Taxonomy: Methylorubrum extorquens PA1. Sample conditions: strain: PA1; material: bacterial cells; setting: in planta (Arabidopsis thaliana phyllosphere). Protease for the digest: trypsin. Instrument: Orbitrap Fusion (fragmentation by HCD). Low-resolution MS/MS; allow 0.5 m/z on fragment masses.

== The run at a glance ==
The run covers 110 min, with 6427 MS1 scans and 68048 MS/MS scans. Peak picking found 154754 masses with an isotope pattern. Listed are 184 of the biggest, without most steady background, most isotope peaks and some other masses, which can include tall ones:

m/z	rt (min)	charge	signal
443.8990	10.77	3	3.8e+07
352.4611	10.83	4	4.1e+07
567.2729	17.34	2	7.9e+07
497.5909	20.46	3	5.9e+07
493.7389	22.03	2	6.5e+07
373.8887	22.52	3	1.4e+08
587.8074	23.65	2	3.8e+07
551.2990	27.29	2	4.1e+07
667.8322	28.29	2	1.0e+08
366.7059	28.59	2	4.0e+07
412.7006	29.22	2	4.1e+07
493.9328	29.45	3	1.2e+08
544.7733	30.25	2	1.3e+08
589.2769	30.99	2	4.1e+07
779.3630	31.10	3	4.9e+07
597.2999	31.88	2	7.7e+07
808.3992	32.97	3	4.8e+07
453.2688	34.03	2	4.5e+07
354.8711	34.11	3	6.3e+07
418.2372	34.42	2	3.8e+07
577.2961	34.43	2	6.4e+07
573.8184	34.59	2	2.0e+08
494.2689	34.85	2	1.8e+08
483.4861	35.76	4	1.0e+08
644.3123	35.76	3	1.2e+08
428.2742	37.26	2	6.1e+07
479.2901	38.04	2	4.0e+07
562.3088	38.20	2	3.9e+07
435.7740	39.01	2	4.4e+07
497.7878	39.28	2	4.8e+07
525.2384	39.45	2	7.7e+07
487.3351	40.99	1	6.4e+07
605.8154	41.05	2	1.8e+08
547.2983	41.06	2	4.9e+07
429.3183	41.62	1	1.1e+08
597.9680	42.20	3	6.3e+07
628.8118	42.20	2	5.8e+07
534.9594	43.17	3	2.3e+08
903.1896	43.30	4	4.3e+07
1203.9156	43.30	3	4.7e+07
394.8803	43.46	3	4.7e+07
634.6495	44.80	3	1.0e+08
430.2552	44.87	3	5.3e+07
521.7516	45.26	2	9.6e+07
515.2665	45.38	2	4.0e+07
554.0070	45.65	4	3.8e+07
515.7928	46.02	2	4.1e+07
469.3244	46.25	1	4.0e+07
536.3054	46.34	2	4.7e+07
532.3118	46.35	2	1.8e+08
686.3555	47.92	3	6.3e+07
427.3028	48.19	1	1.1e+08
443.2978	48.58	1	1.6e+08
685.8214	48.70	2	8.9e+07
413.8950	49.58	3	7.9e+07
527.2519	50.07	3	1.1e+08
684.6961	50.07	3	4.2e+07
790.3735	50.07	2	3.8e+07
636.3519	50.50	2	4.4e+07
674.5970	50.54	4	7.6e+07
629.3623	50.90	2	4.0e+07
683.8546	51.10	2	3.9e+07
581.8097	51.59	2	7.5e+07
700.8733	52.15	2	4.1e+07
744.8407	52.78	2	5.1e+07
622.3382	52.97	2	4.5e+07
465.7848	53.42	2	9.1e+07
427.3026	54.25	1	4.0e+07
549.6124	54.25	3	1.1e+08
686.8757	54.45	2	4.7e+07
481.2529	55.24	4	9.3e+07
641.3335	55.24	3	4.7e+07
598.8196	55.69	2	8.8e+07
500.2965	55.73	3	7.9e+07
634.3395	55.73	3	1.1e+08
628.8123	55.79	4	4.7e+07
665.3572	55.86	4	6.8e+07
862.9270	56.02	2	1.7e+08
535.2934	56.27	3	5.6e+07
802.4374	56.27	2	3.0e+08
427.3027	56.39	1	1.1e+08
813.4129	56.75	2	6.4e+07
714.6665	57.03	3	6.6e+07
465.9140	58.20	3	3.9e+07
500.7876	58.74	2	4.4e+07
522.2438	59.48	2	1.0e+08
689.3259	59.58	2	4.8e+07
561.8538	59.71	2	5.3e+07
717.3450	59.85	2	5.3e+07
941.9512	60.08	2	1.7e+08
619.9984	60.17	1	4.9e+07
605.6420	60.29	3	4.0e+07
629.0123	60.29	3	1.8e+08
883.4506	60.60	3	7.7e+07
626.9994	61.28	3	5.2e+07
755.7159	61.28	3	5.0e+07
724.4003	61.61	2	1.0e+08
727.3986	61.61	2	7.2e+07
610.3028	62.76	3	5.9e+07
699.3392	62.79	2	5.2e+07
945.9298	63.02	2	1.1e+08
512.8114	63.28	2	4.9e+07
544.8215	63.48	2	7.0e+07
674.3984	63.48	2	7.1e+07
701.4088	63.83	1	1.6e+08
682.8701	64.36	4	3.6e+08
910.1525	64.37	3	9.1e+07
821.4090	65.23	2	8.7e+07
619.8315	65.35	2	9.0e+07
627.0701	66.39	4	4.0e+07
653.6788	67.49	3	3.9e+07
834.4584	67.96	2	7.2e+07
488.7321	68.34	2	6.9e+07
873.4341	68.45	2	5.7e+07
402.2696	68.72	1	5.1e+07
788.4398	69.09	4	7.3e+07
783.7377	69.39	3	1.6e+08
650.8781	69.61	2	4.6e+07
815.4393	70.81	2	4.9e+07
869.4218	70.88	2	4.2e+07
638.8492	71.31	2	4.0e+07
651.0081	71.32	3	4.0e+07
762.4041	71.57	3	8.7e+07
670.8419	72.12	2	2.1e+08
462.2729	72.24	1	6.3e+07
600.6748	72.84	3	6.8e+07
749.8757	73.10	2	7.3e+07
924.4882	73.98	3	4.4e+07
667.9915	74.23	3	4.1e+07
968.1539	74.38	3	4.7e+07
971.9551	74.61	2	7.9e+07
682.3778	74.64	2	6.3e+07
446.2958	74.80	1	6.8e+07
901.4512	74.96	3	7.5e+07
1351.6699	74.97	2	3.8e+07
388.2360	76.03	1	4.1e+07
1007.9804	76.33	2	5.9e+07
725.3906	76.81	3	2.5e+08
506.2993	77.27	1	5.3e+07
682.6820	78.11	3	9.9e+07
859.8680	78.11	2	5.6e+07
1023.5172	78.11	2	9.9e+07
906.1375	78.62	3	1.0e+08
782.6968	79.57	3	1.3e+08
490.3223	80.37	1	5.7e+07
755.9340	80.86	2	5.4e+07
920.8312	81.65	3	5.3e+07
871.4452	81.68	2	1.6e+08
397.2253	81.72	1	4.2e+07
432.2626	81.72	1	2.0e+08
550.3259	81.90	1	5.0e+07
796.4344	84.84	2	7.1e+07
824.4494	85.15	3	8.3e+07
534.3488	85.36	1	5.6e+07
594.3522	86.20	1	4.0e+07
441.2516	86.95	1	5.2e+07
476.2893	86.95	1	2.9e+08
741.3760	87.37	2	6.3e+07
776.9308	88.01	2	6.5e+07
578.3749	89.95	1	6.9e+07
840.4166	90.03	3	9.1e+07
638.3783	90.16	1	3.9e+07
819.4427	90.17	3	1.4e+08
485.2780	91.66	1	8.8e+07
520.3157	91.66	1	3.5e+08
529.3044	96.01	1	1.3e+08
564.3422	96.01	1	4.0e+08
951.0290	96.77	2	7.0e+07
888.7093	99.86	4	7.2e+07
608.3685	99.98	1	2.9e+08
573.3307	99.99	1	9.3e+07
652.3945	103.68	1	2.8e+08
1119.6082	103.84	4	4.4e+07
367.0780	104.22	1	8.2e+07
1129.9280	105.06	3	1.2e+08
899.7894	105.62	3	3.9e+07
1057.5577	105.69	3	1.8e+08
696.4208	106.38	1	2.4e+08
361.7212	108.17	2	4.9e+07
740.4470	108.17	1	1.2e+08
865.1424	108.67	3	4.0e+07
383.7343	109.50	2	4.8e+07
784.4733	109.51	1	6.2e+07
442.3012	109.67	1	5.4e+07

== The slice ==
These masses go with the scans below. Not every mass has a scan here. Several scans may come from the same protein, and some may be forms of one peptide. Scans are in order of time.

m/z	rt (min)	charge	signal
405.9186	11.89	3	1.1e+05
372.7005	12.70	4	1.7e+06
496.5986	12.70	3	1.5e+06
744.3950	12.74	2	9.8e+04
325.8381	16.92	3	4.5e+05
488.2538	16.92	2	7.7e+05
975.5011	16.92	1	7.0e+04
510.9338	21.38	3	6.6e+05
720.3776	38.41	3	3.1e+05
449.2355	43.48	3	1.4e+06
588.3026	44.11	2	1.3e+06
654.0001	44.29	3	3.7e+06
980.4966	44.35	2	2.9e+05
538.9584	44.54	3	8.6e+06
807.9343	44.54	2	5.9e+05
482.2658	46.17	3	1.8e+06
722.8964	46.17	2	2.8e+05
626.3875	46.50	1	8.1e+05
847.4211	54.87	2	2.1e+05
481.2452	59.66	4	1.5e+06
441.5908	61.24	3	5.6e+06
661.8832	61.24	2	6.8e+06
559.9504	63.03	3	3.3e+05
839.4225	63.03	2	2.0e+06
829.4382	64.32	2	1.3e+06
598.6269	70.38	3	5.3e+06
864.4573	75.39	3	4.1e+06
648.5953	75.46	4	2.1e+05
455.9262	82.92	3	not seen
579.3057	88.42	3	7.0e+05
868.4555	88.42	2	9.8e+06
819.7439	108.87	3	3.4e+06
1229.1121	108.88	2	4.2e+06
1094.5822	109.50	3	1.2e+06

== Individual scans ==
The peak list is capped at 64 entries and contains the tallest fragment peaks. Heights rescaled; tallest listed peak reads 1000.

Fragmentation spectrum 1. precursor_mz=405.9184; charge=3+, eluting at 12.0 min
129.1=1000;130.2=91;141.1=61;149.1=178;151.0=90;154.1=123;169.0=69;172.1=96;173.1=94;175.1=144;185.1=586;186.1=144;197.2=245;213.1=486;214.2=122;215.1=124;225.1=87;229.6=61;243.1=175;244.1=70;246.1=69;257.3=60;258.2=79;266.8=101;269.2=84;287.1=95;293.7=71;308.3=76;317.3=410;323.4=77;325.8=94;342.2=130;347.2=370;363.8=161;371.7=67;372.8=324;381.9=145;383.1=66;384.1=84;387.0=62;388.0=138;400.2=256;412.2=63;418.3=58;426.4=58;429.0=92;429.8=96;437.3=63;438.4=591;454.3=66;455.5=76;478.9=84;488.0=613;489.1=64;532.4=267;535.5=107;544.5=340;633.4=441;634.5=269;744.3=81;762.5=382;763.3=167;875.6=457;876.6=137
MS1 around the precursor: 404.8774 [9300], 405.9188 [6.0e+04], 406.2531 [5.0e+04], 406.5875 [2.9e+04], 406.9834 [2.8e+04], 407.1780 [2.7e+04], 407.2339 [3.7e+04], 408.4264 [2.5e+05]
Top hit: KLVLETGKTAR [99%]
Interpreted peaks:
mz,ion
488.0,y9++
438.4,y8++
875.6,y8
633.4,y6
317.3,y6++
762.5,y7
347.2,y3
544.5,y10++
532.4,y5
400.2,prec-H2O+++
763.3,y7 13C
381.9,y7++
175.1,y1
876.6,y8 13C
535.5,y10-H2O++
266.8,y5++
325.8,y9+++
478.9,y9-H2O++
323.4,b3-H2O
308.3,y6-H2O++
246.1,y2
454.3,b4
437.3,b4-NH3

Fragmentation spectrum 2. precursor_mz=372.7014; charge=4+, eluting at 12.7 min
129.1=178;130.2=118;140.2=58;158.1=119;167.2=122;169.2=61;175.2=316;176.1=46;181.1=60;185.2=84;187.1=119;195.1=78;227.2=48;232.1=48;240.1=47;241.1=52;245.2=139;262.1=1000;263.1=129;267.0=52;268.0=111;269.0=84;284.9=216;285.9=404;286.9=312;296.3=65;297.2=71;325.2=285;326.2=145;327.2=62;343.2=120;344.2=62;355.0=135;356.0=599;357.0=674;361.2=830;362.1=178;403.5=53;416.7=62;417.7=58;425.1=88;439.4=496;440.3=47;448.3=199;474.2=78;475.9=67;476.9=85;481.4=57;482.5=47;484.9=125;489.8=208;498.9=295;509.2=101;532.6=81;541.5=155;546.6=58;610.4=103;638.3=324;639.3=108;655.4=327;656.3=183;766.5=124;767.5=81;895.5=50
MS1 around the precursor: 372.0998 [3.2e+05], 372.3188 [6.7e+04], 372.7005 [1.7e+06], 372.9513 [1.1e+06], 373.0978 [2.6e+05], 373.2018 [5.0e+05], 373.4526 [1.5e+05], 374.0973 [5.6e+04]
Top hit: EGRPSEKETLVSR [99%]
Interpreted peaks:
mz,ion
262.1,y2
361.2,y3
638.3,b6-H2O
175.2,y1
498.9,b9-H2O++
325.2,b3-H2O
362.1,y3 13C
245.2,y2-NH3
343.2,b3
187.1,b2
158.1,y1-NH3
639.3,b6-H2O 13C
509.2,b5-H2O
474.2,y4
416.7,y7++
169.2,b2-H2O
181.1,y3++
481.4,y8++
895.5,b8-H2O

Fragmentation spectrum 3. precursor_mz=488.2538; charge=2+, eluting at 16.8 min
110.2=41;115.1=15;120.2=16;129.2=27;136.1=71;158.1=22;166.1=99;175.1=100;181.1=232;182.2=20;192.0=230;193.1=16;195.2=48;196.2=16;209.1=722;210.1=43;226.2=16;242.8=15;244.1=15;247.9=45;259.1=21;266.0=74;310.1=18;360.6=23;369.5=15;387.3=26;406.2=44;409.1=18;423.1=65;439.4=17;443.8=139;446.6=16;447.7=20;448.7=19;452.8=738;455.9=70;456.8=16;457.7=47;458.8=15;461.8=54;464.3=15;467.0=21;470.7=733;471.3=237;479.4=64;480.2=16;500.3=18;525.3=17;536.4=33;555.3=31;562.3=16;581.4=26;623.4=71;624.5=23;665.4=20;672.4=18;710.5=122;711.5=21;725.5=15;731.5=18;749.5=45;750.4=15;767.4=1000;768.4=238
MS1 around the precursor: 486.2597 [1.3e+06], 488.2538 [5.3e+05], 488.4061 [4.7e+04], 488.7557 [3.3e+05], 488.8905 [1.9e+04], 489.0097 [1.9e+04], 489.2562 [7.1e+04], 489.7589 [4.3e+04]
Top hit: AHGSSLFTR [99%]
Interpreted peaks:
mz,ion
767.4,y7
452.8,y8++
209.1,b2
768.4,y7 13C
181.1,a2
443.8,y8-H2O++
710.5,y6
175.1,y1
266.0,b3
623.4,y5
479.4,prec-H2O++
406.2,y3-NH3
110.2,imm H
536.4,y4
624.5,y5 13C
158.1,y1-NH3
711.5,y6 13C
259.1,y2-NH3

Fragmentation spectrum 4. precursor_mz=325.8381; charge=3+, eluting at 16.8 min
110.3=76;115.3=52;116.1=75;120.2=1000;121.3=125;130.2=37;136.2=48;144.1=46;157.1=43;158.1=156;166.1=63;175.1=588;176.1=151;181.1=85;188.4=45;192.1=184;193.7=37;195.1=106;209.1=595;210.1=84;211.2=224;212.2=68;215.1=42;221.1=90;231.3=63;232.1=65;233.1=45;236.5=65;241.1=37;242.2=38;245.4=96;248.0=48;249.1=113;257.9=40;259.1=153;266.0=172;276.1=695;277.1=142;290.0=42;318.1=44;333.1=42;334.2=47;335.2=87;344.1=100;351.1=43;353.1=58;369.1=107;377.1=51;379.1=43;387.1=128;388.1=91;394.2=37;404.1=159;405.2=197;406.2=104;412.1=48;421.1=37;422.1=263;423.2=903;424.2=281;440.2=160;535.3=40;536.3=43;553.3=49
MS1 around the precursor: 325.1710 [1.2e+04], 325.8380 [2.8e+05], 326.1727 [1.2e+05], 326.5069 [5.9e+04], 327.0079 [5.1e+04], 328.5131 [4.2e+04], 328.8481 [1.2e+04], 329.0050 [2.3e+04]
The same neutral mass as scan 3, in a different charge state and at about the same time. The peaks in common include scan 3's b2, b3, y1 and y4.
Top hit: AHGSSLFTR [99%]
Interpreted peaks:
mz,ion
120.2,imm F
423.2,y3
276.1,y2
209.1,b2
175.1,y1
424.2,y3 13C
422.1,b5-H2O
405.2,y3-H2O
266.0,b3
440.2,b5
158.1,y1-NH3
335.2,b4-H2O
181.1,a2
353.1,b4
553.3,b6
536.3,y4
535.3,b6-H2O

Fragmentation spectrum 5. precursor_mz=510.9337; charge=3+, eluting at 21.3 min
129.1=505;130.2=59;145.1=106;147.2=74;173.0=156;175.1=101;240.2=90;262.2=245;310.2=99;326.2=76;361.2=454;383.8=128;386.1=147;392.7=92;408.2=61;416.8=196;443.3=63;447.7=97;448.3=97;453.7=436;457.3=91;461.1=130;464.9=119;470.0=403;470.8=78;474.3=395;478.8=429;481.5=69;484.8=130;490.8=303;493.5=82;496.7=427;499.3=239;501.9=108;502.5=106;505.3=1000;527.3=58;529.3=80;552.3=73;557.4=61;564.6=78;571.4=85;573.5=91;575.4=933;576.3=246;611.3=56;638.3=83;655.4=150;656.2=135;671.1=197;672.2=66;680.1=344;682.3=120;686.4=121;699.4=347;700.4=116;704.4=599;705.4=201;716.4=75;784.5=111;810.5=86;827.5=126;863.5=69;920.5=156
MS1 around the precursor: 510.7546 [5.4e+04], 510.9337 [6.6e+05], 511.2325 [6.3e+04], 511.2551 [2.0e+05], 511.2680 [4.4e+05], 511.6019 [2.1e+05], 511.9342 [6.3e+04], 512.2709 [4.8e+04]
Compared with scan 2, this peptide measures about 43.00 Da heavier. The peaks in common include that scan's y1, y2, y3, y4, y7++ and y8++. Moved by the same mass: scan 2's b3 to 386.1.
Top hit: [Carbamyl]-EGRPSEKETLVSR [85%]
Interpreted peaks:
mz,ion
505.3,prec-H2O+++
575.4,y5
704.4,y6
361.2,y3
453.7,y12+++
478.8,b8++
470.0,b8-H2O++
474.3,y4
699.4,b6
680.1,y12++
576.3,y5 13C
262.2,y2
705.4,y6 13C
416.8,y7++
173.0,b1
386.1,b3
827.5,b7
686.4,y6-H2O
682.3,b6-NH3
700.4,b6 13C
145.1,a1
175.1,y1
457.3,y4-NH3
573.5,y10++
529.3,b9++
552.3,b5-H2O
481.5,y8++
557.4,y5-H2O

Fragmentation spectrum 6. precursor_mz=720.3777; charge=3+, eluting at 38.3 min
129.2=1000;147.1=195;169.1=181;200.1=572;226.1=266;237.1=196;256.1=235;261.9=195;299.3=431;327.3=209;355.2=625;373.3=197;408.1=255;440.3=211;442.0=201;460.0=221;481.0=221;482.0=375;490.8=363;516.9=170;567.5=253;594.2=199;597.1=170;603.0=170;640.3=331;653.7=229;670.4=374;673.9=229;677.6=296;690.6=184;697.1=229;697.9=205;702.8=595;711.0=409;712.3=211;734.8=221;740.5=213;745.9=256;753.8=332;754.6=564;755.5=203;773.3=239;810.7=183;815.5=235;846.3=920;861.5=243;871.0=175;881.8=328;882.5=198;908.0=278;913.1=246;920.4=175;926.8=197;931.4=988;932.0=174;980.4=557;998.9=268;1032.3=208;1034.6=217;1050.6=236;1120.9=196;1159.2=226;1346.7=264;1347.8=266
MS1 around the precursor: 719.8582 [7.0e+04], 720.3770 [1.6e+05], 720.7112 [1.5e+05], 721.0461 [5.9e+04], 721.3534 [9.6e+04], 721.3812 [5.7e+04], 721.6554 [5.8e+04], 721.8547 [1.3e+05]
Top hit: AKVVAALC[Carbamidomethyl]PAEGEQKFSPEK [99%]
Interpreted peaks:
mz,ion
129.2,y1-H2O
931.4,y17++
846.3,y15++
200.1,b2
980.4,y18++
299.3,b3
753.8,y13++
881.8,y16++
1347.8,y12 13C
1346.7,y12
567.5,b16+++
673.9,y12++
697.1,y19+++
460.0,y4
327.3,b7++
882.5,a9
373.3,y3
147.1,y1
810.7,y14++

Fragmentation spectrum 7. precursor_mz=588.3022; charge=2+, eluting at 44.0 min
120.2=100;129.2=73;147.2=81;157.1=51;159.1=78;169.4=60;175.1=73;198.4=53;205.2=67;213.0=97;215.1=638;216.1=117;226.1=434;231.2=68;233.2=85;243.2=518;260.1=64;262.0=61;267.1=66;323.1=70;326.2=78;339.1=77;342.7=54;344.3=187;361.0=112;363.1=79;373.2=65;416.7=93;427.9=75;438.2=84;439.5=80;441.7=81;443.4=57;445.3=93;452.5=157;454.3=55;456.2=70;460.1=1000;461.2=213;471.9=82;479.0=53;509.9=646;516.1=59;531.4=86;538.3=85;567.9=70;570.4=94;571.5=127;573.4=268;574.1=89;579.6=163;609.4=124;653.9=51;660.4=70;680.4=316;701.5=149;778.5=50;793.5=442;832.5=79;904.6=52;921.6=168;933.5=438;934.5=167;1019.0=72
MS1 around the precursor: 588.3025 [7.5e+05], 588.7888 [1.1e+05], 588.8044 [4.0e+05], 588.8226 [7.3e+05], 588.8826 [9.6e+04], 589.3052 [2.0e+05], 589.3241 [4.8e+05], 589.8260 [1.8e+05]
Top hit: IETMQIPTDK [99%]
Interpreted peaks:
mz,ion
460.1,y4
215.1,a2
243.2,b2
933.5,y8
573.4,y5
461.2,y4 13C
344.3,b3
934.5,y8 13C
579.6,prec-H2O++
701.5,y6
416.7,y7++
147.2,y1
832.5,y7
326.2,b3-H2O
129.2,y1-H2O
262.0,y2

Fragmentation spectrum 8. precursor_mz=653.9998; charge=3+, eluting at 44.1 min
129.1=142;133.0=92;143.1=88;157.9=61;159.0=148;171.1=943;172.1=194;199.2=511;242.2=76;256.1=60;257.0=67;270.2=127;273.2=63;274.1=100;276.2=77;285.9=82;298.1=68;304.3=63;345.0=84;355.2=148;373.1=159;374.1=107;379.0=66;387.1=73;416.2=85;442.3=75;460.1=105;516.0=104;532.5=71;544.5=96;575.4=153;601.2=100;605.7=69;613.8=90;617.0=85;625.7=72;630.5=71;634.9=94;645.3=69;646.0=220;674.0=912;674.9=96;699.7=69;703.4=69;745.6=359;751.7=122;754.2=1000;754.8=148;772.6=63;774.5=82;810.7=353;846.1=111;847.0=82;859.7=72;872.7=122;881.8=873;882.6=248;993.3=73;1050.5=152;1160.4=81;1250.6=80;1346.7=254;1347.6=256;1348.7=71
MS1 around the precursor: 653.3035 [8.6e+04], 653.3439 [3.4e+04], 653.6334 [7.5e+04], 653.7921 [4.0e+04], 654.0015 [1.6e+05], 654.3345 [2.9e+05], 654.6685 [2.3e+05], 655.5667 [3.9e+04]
Compared with scan 6, this peptide measures about 199.13 Da lighter. Recurring here: that scan's y3, y4, y12, y12++, y13++, y14++, y15++ and y16++.
Top hit: VVAALC[Carbamidomethyl]PAEGEQKFSPEK [99%]
Interpreted peaks:
mz,ion
754.2,y13++
171.1,a2
674.0,y12++
881.8,y16++
199.2,b2
810.7,y14++
1347.6,y12 13C
1346.7,y12
373.1,y3
355.2,y3-H2O
129.1,y1-H2O
270.2,b3
846.1,y15++
460.1,y4
613.8,b12++
276.2,y2
242.2,a3
442.3,y4-H2O
625.7,y11++
304.3,y5++

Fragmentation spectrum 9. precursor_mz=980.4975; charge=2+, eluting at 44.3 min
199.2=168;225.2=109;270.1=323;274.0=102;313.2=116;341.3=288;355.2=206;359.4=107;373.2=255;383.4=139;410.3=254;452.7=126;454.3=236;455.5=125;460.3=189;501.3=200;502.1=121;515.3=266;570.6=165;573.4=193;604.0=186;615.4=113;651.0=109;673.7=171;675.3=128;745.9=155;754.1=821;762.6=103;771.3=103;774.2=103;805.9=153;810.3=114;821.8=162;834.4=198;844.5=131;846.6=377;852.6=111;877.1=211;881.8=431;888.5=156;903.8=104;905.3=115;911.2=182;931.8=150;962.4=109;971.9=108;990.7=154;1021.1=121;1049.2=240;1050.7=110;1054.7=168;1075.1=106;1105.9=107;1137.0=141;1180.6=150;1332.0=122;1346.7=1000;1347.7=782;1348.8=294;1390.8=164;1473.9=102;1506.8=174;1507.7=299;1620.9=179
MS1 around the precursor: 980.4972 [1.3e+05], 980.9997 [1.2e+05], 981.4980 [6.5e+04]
The same neutral mass as scan 8, at another charge and at about the same time. Recurring here: scan 8's b2, b3, y3, y4, y12, y13++, y14++ and y16++.
Top hit: VVAALC[Carbamidomethyl]PAEGEQKFSPEK [90%]
Interpreted peaks:
mz,ion
1346.7,y12
754.1,y13++
1347.7,y12 13C
881.8,y16++
270.1,b3
341.3,b4
373.2,y3
454.3,b5
355.2,y3-H2O
460.3,y4
1506.8,y13
199.2,b2
313.2,a4
810.3,y14++

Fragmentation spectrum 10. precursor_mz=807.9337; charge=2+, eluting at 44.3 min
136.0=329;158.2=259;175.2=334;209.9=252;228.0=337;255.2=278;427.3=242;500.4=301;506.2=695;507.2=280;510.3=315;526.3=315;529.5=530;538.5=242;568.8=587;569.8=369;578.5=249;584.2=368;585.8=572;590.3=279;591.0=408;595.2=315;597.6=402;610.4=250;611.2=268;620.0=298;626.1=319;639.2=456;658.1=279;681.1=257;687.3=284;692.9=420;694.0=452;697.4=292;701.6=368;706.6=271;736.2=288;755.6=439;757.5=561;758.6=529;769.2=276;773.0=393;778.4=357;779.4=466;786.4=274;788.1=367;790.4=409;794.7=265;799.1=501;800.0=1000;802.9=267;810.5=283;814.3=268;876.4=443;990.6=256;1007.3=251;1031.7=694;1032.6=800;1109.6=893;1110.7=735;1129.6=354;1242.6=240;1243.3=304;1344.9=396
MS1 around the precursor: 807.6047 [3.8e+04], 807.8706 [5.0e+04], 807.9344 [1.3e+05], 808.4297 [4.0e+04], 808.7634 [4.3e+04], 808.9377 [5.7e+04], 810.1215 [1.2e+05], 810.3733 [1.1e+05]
Top hit: ALTAARPELGEYAPR [90%]
Interpreted peaks:
mz,ion
1109.6,b11
1110.7,b11 13C
506.2,y4
1031.7,y9
799.1,prec-H2O++
584.2,b6
175.2,y1
136.0,imm Y
810.5,b8
507.2,y4 13C
255.2,y2-NH3
158.2,y1-NH3

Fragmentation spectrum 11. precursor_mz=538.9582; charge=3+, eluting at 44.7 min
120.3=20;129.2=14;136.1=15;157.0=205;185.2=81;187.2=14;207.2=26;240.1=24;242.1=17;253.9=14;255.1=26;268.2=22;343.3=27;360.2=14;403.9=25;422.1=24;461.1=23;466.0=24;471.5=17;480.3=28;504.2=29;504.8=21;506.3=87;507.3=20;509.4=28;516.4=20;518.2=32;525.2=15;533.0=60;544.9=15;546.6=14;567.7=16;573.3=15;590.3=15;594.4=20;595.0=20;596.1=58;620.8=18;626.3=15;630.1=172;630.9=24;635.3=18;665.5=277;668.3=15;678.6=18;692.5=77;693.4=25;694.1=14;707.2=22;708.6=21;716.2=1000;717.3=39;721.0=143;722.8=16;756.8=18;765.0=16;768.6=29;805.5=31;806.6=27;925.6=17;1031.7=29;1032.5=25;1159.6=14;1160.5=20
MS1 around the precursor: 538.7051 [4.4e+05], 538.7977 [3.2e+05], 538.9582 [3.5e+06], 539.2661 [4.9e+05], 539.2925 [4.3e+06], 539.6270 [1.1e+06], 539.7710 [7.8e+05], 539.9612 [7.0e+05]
Top hit: ALTAARPELGEYAPR [99%]
Interpreted peaks:
mz,ion
716.2,y13++
665.5,y12++
630.1,y11++
721.0,b14++
506.3,y4
185.2,b2
692.5,y6
805.5,y7
1031.7,y9
343.3,y3
693.4,y6 13C
268.2,b3-H2O
516.4,y9++
594.4,y10++

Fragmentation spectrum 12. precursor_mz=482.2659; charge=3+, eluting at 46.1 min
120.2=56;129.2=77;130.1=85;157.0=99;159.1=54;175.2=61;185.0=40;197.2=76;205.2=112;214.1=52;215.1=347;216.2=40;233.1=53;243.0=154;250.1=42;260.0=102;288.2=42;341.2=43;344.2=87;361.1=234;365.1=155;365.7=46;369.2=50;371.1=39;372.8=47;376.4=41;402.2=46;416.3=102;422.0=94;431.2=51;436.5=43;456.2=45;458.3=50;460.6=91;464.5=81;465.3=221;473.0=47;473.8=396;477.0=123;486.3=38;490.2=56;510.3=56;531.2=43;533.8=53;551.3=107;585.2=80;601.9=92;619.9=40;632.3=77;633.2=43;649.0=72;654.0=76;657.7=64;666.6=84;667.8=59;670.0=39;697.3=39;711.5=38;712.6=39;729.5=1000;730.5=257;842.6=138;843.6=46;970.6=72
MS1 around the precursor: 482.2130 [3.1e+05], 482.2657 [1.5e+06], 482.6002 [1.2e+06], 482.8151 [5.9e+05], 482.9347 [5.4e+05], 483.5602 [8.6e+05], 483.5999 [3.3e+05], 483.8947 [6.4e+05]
Against scan 7, this peptide measures about 269.19 Da heavier. Shared peaks include scan 7's b2 and b3. Moved by the same mass: scan 7's y1 to 416.3 (y3 here), y2 to 531.2 (y4 here), y4 to 729.5 (y6 here), y5 to 842.6 (y7 here), y6 to 970.6 (y8 here).
Top hit: IETMQIPTDKIR [99%]
Interpreted peaks:
mz,ion
729.5,y6
215.1,a2
730.5,y6 13C
365.1,y6++
243.0,b2
842.6,y7
551.3,y9++
416.3,y3
157.0,y1-H2O
422.0,y7++
601.9,y10++
344.2,b3
666.6,y11++
632.3,y5
970.6,y8
175.2,y1
843.6,y7 13C
531.2,y4
288.2,y2

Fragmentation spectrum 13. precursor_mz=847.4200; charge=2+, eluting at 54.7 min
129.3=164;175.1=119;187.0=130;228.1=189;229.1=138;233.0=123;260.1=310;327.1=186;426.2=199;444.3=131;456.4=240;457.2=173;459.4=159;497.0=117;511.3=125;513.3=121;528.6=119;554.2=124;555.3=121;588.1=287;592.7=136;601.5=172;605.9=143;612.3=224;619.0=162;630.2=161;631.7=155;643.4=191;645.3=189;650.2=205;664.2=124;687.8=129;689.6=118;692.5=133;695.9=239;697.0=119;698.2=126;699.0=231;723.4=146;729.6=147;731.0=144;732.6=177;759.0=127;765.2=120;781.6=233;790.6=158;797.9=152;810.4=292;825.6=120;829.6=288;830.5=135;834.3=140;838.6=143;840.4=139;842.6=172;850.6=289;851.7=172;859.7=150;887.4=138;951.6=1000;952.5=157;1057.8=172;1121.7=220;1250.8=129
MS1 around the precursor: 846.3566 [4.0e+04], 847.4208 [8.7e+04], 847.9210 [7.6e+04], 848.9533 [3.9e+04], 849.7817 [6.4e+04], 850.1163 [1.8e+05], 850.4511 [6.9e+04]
Top hit: VAGSEEGITSLQM[Oxidation]DIK [99%]
Interpreted peaks:
mz,ion
951.6,y8
260.1,y2
850.6,y7
612.3,b7-H2O
1121.7,y10
650.2,y5
426.2,b5-H2O
228.1,b3
851.7,y7 13C
630.2,b7
952.5,y8 13C
797.9,y15++
838.6,prec-H2O++
444.3,b5
1250.8,y11

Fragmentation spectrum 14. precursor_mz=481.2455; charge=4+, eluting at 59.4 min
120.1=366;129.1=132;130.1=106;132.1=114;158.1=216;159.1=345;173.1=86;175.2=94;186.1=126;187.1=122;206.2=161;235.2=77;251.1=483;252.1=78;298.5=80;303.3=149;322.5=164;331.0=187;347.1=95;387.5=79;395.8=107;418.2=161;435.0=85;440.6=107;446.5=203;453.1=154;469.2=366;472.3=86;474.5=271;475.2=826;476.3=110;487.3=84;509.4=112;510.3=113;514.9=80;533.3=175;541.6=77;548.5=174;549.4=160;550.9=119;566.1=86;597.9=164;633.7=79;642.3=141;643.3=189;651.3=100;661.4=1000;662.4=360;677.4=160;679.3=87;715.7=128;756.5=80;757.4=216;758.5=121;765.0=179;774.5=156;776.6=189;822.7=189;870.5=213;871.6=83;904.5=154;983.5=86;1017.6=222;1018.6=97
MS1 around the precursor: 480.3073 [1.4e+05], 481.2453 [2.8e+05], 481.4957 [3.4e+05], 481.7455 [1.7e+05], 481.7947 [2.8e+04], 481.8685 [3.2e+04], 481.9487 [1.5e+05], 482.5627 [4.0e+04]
Top hit: MFDVQREELIWGDRK [99%]
Interpreted peaks:
mz,ion
661.4,y5
475.2,y4
251.1,a2
120.1,imm F
662.4,y5 13C
159.1,imm W
757.4,y6-NH3
643.3,y5-H2O
822.7,y13++
765.0,y12++
597.9,y14+++
418.2,y3
774.5,y6
303.3,y2
129.1,y1-H2O
715.7,y11++ or b11-H2O++
758.5,y6-NH3 13C
476.3,y4 13C
651.3,y10++
387.5,y6++

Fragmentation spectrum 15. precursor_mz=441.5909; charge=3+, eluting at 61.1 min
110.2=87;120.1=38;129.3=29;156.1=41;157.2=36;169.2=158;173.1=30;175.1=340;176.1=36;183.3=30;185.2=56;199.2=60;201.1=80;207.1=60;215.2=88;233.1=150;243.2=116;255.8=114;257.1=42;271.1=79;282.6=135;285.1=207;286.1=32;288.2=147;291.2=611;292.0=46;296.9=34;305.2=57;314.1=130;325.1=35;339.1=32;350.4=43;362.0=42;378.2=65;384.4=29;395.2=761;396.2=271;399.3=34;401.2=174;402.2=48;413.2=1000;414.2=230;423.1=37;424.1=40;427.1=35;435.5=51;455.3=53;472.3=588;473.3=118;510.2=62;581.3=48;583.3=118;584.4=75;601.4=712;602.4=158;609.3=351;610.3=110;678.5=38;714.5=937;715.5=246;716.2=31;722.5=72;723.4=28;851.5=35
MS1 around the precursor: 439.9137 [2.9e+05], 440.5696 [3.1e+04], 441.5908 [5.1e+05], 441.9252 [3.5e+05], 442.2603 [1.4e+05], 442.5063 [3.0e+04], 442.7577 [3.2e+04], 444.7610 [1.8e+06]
Top hit: HFQPVIEAIIR [99%]
Interpreted peaks:
mz,ion
413.2,b3
714.5,y6
395.2,b3-H2O
601.4,y5
472.3,y4
609.3,b5
175.1,y1
715.5,y6 13C
414.2,b3 13C
285.1,b2
401.2,y3
602.4,y5 13C
288.2,y2
473.3,y4 13C
583.3,y5-H2O
255.8,b4++
610.3,b5 13C
201.1,y3++
722.5,b6
510.2,b4
207.1,b3++
305.2,b5++
402.2,y3 13C
257.1,a2
120.1,imm F
851.5,b7
723.4,b6 13C

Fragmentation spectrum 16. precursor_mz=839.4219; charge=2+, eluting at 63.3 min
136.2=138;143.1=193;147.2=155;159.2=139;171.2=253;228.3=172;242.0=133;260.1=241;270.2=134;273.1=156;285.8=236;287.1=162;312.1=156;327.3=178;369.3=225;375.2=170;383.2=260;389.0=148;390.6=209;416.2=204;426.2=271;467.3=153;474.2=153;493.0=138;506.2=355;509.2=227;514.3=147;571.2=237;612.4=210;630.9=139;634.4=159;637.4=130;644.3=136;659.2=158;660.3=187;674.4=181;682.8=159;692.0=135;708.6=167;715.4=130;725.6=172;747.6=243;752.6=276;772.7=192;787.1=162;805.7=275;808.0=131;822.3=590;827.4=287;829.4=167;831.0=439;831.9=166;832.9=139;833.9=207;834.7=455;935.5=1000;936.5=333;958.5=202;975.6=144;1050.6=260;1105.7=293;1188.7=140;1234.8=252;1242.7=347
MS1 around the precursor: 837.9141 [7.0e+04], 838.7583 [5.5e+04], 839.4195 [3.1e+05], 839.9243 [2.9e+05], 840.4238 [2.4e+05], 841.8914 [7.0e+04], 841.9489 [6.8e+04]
Compared with scan 13, the neutral mass is about 16.00 Da lighter. Shared peaks include that scan's b3 and y2. Shifted by that mass: scan 13's y5 to 634.4, y7 to 834.7, y8 to 935.5, y10 to 1105.7, y11 to 1234.8.
Top hit: VAGSEEGITSLQMDIK [99%]
Interpreted peaks:
mz,ion
935.5,y8
834.7,y7
506.2,y4
936.5,y8 13C
1105.7,y10
426.2,b5-H2O
171.2,b2
1234.8,y11
747.6,y6
260.1,y2
612.4,b7-H2O
416.2,a5
143.1,a2
228.3,b3
375.2,y3
634.4,y5
147.2,y1

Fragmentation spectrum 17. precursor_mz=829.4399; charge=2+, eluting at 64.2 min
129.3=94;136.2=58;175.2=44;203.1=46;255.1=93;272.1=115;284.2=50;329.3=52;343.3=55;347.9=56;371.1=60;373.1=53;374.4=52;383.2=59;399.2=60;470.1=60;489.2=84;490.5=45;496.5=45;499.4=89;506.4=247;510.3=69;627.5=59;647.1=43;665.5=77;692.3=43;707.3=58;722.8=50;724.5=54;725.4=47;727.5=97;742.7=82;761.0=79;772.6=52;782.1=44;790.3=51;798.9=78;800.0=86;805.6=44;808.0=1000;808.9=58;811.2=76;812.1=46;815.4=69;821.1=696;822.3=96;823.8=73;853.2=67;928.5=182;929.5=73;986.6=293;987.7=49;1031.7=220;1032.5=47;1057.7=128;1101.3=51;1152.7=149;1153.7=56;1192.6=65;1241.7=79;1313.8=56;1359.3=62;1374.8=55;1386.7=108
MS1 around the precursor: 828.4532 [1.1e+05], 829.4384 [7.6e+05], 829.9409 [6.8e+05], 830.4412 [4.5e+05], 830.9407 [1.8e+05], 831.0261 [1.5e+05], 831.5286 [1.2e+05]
Compared with scan 10, the neutral mass is about 43.01 Da heavier. Shared peaks include scan 10's y1, y4 and y9. Shifted by that mass: scan 10's b6 to 627.5, b11 to 1152.7.
Top hit: [Carbamyl]-ALTAARPELGEYAPR [80%]
Interpreted peaks:
mz,ion
506.4,y4
1031.7,y9
1152.7,b11
272.1,y2
1386.7,b13
255.1,y2-NH3
742.7,b14++
1241.7,y11-NH3
665.5,y12++
383.2,b4-NH3
627.5,b6
136.2,imm Y
1153.7,b11 13C
343.3,y3
724.5,b7
772.6,y14++
329.3,b3
1032.5,y9 13C
175.2,y1
805.6,y7
692.3,y6

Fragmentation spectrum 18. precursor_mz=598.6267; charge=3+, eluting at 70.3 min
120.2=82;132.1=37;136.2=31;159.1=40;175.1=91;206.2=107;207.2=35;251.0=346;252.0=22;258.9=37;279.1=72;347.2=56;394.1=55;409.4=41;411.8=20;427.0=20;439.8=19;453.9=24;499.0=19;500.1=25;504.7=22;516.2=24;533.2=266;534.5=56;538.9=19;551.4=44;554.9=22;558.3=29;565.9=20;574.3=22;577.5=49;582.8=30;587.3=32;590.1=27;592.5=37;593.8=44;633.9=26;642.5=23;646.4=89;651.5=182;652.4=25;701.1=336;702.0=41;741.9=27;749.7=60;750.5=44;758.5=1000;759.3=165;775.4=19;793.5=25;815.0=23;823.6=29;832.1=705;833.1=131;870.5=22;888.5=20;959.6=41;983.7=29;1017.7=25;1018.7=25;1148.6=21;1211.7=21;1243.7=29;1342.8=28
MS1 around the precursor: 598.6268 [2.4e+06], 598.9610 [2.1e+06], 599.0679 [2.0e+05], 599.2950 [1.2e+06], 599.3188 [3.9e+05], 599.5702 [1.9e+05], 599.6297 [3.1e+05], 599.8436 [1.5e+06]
Compared with scan 14, this peptide measures about 128.09 Da lighter. Moved by the same mass, divided by the ion's charge: scan 14's y2 to 175.1 (y1 here), y4 to 347.2 (y3 here), y5 to 533.2 (y4 here), y6 to 646.4 (y5 here), y10++ to 587.3 (y9++ here).
Top hit: MFDVQREELIWGDR [99%]
Interpreted peaks:
mz,ion
758.5,y12++
832.1,y13++
251.0,a2
701.1,y11++
533.2,y4
651.5,y10++
175.1,y1
646.4,y5
120.2,imm F
279.1,b2
347.2,y3
394.1,b3
159.1,imm W
587.3,y9++
1243.7,b10-H2O
516.2,y4-NH3
453.9,b7++
1148.6,b9
888.5,y7

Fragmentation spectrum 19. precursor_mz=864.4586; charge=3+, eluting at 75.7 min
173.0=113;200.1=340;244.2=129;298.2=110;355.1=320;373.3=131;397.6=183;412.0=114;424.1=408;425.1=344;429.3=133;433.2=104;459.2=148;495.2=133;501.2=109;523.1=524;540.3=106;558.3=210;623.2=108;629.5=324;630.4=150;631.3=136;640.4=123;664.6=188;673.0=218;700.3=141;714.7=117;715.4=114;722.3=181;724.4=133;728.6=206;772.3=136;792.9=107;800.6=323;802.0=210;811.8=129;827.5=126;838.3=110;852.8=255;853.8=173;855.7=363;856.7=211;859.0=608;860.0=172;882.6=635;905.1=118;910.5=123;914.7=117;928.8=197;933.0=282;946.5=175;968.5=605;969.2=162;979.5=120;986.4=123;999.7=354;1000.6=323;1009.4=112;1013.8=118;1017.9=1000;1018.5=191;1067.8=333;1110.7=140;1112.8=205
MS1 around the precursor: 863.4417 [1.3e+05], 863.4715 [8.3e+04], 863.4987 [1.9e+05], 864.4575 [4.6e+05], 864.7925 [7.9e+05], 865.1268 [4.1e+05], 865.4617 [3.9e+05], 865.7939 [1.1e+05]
Top hit: QADGSVVATYGETTVLATVVAGKEPK [99%]
Interpreted peaks:
mz,ion
1017.9,y20++ or b21++
968.5,y19++
999.7,y10
200.1,b2
629.5,y6
800.6,y16++
558.3,b6 or y5
728.6,y7
1112.8,y11
928.8,y9
630.4,y6 13C
459.2,b5
772.3,y15++
373.3,y3
244.2,y2
827.5,y8
298.2,b3-NH3
540.3,b6-H2O or y5-H2O

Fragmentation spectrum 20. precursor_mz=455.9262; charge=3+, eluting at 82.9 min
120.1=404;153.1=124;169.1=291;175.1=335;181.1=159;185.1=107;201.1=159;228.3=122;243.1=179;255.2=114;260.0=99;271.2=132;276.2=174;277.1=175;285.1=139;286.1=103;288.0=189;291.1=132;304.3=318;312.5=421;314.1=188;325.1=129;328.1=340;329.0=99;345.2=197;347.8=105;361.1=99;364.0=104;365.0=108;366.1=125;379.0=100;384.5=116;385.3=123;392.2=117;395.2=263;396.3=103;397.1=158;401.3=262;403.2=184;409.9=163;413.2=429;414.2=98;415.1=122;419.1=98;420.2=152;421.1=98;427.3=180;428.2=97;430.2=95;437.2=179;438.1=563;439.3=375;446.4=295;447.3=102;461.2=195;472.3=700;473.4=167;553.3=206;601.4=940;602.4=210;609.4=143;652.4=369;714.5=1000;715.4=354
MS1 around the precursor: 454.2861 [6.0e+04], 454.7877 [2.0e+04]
Compared with scan 15, the neutral mass is about 43.01 Da heavier. Recurring here: that scan's y1, y3, y4, y5 and y6. Shifted by that mass, divided by the ion's charge: that scan's b2 to 328.1, b4 to 553.3, b4++ to 277.1, b5 to 652.4.
Top hit: [Carbamyl]-HFQPVIEAIIR [70%]
Interpreted peaks:
mz,ion
714.5,y6
601.4,y5
472.3,y4
120.1,imm F
652.4,b5
715.4,y6 13C
328.1,b2
175.1,y1
401.3,y3
602.4,y5 13C
553.3,b4
277.1,b4++
473.4,y4 13C
181.1,b1
271.2,y2-NH3
153.1,a1

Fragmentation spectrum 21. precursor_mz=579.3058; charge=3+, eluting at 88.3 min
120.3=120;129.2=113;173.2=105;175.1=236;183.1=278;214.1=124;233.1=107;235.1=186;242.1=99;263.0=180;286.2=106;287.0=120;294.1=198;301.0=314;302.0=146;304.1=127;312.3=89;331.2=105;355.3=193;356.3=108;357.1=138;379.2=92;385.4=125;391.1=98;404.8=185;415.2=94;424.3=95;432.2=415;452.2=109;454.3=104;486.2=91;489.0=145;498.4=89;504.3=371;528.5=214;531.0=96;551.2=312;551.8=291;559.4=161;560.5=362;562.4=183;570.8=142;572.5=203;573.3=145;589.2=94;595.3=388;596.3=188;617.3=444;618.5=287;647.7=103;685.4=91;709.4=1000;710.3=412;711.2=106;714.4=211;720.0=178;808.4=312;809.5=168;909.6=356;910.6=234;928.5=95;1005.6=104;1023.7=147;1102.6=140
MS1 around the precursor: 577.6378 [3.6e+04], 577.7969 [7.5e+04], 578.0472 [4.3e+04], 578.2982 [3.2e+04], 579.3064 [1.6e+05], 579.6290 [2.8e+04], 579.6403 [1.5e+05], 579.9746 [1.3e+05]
Top hit: AGIDFLPLTVNYQER [99%]
Interpreted peaks:
mz,ion
709.4,y5
617.3,b6
432.2,y3
710.3,y5 13C
595.3,y4
504.3,b5
560.5,y9++
909.6,y7
808.4,y6
175.1,y1
714.4,b7
355.3,y5++
596.3,y4 13C
404.8,y6++
562.4,b11-H2O++
809.5,y6 13C
1102.6,y9-NH3
357.1,b4
304.1,y2
120.3,imm F
129.2,b2
286.2,y2-H2O
242.1,b3
928.5,b9
415.2,y3-NH3
486.2,b5-H2O

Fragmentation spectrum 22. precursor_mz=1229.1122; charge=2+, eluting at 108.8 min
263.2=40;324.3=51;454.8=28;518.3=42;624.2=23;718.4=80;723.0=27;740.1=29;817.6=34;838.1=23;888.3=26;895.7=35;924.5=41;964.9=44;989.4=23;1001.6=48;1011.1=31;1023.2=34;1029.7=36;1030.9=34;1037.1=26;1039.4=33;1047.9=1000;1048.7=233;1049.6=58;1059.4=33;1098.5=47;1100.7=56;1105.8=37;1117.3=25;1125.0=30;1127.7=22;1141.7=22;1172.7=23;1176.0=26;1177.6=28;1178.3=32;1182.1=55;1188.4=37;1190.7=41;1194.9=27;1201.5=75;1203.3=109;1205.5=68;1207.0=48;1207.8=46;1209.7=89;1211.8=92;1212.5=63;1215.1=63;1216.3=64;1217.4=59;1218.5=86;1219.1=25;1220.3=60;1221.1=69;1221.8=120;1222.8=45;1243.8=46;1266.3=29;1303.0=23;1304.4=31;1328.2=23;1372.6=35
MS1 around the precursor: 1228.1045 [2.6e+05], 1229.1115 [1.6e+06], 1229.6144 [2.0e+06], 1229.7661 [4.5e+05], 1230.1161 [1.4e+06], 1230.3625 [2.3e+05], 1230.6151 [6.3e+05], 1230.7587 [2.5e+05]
Top hit: DFTPPENADVEAAVLAVAETELR [90%]
Interpreted peaks:
mz,ion
1047.9,y20++
718.4,y6
1100.7,y10
1001.6,y9
518.3,y4
263.2,b2
817.6,y7

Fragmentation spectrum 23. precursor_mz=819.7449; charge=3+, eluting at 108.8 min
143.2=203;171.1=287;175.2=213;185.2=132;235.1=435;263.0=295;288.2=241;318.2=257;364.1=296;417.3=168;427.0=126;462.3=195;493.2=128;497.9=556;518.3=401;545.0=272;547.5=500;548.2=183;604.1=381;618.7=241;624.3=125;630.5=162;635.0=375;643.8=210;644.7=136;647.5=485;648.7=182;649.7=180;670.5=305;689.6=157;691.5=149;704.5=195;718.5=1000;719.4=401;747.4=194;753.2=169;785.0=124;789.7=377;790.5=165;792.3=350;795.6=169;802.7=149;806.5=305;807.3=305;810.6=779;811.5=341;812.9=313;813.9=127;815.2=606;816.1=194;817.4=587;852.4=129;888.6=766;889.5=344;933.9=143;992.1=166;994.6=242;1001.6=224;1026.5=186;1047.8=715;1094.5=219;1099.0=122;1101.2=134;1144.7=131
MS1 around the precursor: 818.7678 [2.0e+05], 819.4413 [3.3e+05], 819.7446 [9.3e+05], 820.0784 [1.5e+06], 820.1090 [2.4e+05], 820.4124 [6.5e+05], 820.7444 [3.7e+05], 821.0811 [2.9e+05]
The same neutral mass as scan 22, at another charge and at about the same time. Recurring here: that scan's b2, y4, y6, y7, y9 and y20++.
Top hit: DFTPPENADVEAAVLAVAETELR [99%]
Interpreted peaks:
mz,ion
718.5,y6
888.6,y8
1047.8,y20++
817.4,y7
647.5,y5
235.1,a2
518.3,y4
719.4,y6 13C
635.0,b12-H2O++
889.5,y8 13C
670.5,b13-H2O++
364.1,b3
263.0,b2
288.2,y2
1001.6,y9
175.2,y1
643.8,b12++
648.7,y5 13C
417.3,y3

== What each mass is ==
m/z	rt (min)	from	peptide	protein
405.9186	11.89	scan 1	KLVLETGKTAR	pnp
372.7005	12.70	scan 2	EGRPSEKETLVSR	pnp
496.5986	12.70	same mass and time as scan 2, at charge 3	EGRPSEKETLVSR	pnp
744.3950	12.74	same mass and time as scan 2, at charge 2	EGRPSEKETLVSR	pnp
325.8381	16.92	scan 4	AHGSSLFTR	pnp
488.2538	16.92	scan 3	AHGSSLFTR	pnp
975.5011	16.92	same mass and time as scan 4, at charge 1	AHGSSLFTR	pnp
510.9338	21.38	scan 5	[Carbamyl]-EGRPSEKETLVSR	pnp
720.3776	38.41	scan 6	AKVVAALC[Carbamidomethyl]PAEGEQKFSPEK	pnp
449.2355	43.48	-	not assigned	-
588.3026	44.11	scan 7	IETMQIPTDK	pnp
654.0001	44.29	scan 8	VVAALC[Carbamidomethyl]PAEGEQKFSPEK	pnp
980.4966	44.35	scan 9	VVAALC[Carbamidomethyl]PAEGEQKFSPEK	pnp
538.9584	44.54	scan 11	ALTAARPELGEYAPR	pnp
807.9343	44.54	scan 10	ALTAARPELGEYAPR	pnp
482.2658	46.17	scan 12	IETMQIPTDKIR	pnp
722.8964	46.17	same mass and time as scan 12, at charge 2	IETMQIPTDKIR	pnp
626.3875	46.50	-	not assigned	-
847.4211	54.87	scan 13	VAGSEEGITSLQM[Oxidation]DIK	pnp
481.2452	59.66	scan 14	MFDVQREELIWGDRK	pnp
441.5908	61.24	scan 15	HFQPVIEAIIR	pnp
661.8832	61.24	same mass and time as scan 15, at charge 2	HFQPVIEAIIR	pnp
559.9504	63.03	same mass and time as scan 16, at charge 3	VAGSEEGITSLQMDIK	pnp
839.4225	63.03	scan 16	VAGSEEGITSLQMDIK	pnp
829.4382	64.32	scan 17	[Carbamyl]-ALTAARPELGEYAPR (uncertain)	pnp, if the peptide is right
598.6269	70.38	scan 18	MFDVQREELIWGDR	pnp
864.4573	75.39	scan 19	QADGSVVATYGETTVLATVVAGKEPK	pnp
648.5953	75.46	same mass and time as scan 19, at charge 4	QADGSVVATYGETTVLATVVAGKEPK	pnp
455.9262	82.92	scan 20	[Carbamyl]-HFQPVIEAIIR (uncertain)	pnp, if the peptide is right
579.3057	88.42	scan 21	AGIDFLPLTVNYQER	pnp
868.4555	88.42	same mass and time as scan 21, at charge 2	AGIDFLPLTVNYQER	pnp
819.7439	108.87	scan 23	DFTPPENADVEAAVLAVAETELR	pnp
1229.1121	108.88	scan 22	DFTPPENADVEAAVLAVAETELR	pnp
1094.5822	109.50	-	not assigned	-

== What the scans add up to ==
- Scans 1, 2, 3, 4, 5, 6, 7, 8, 9, 10, 11, 12, 13, 14, 15, 16, 18, 19, 21, 22 and 23: 15 peptides of Polyribonucleotide nucleotidyltransferase (pnp, A9W8P8, Methylorubrum extorquens). These scans cover residues 1-66, 81-93, 211-221, 232-254, 274-293, 338-346, 496-511 and 541-567 of its 745 residues. Scans 17 and 20 may belong here too.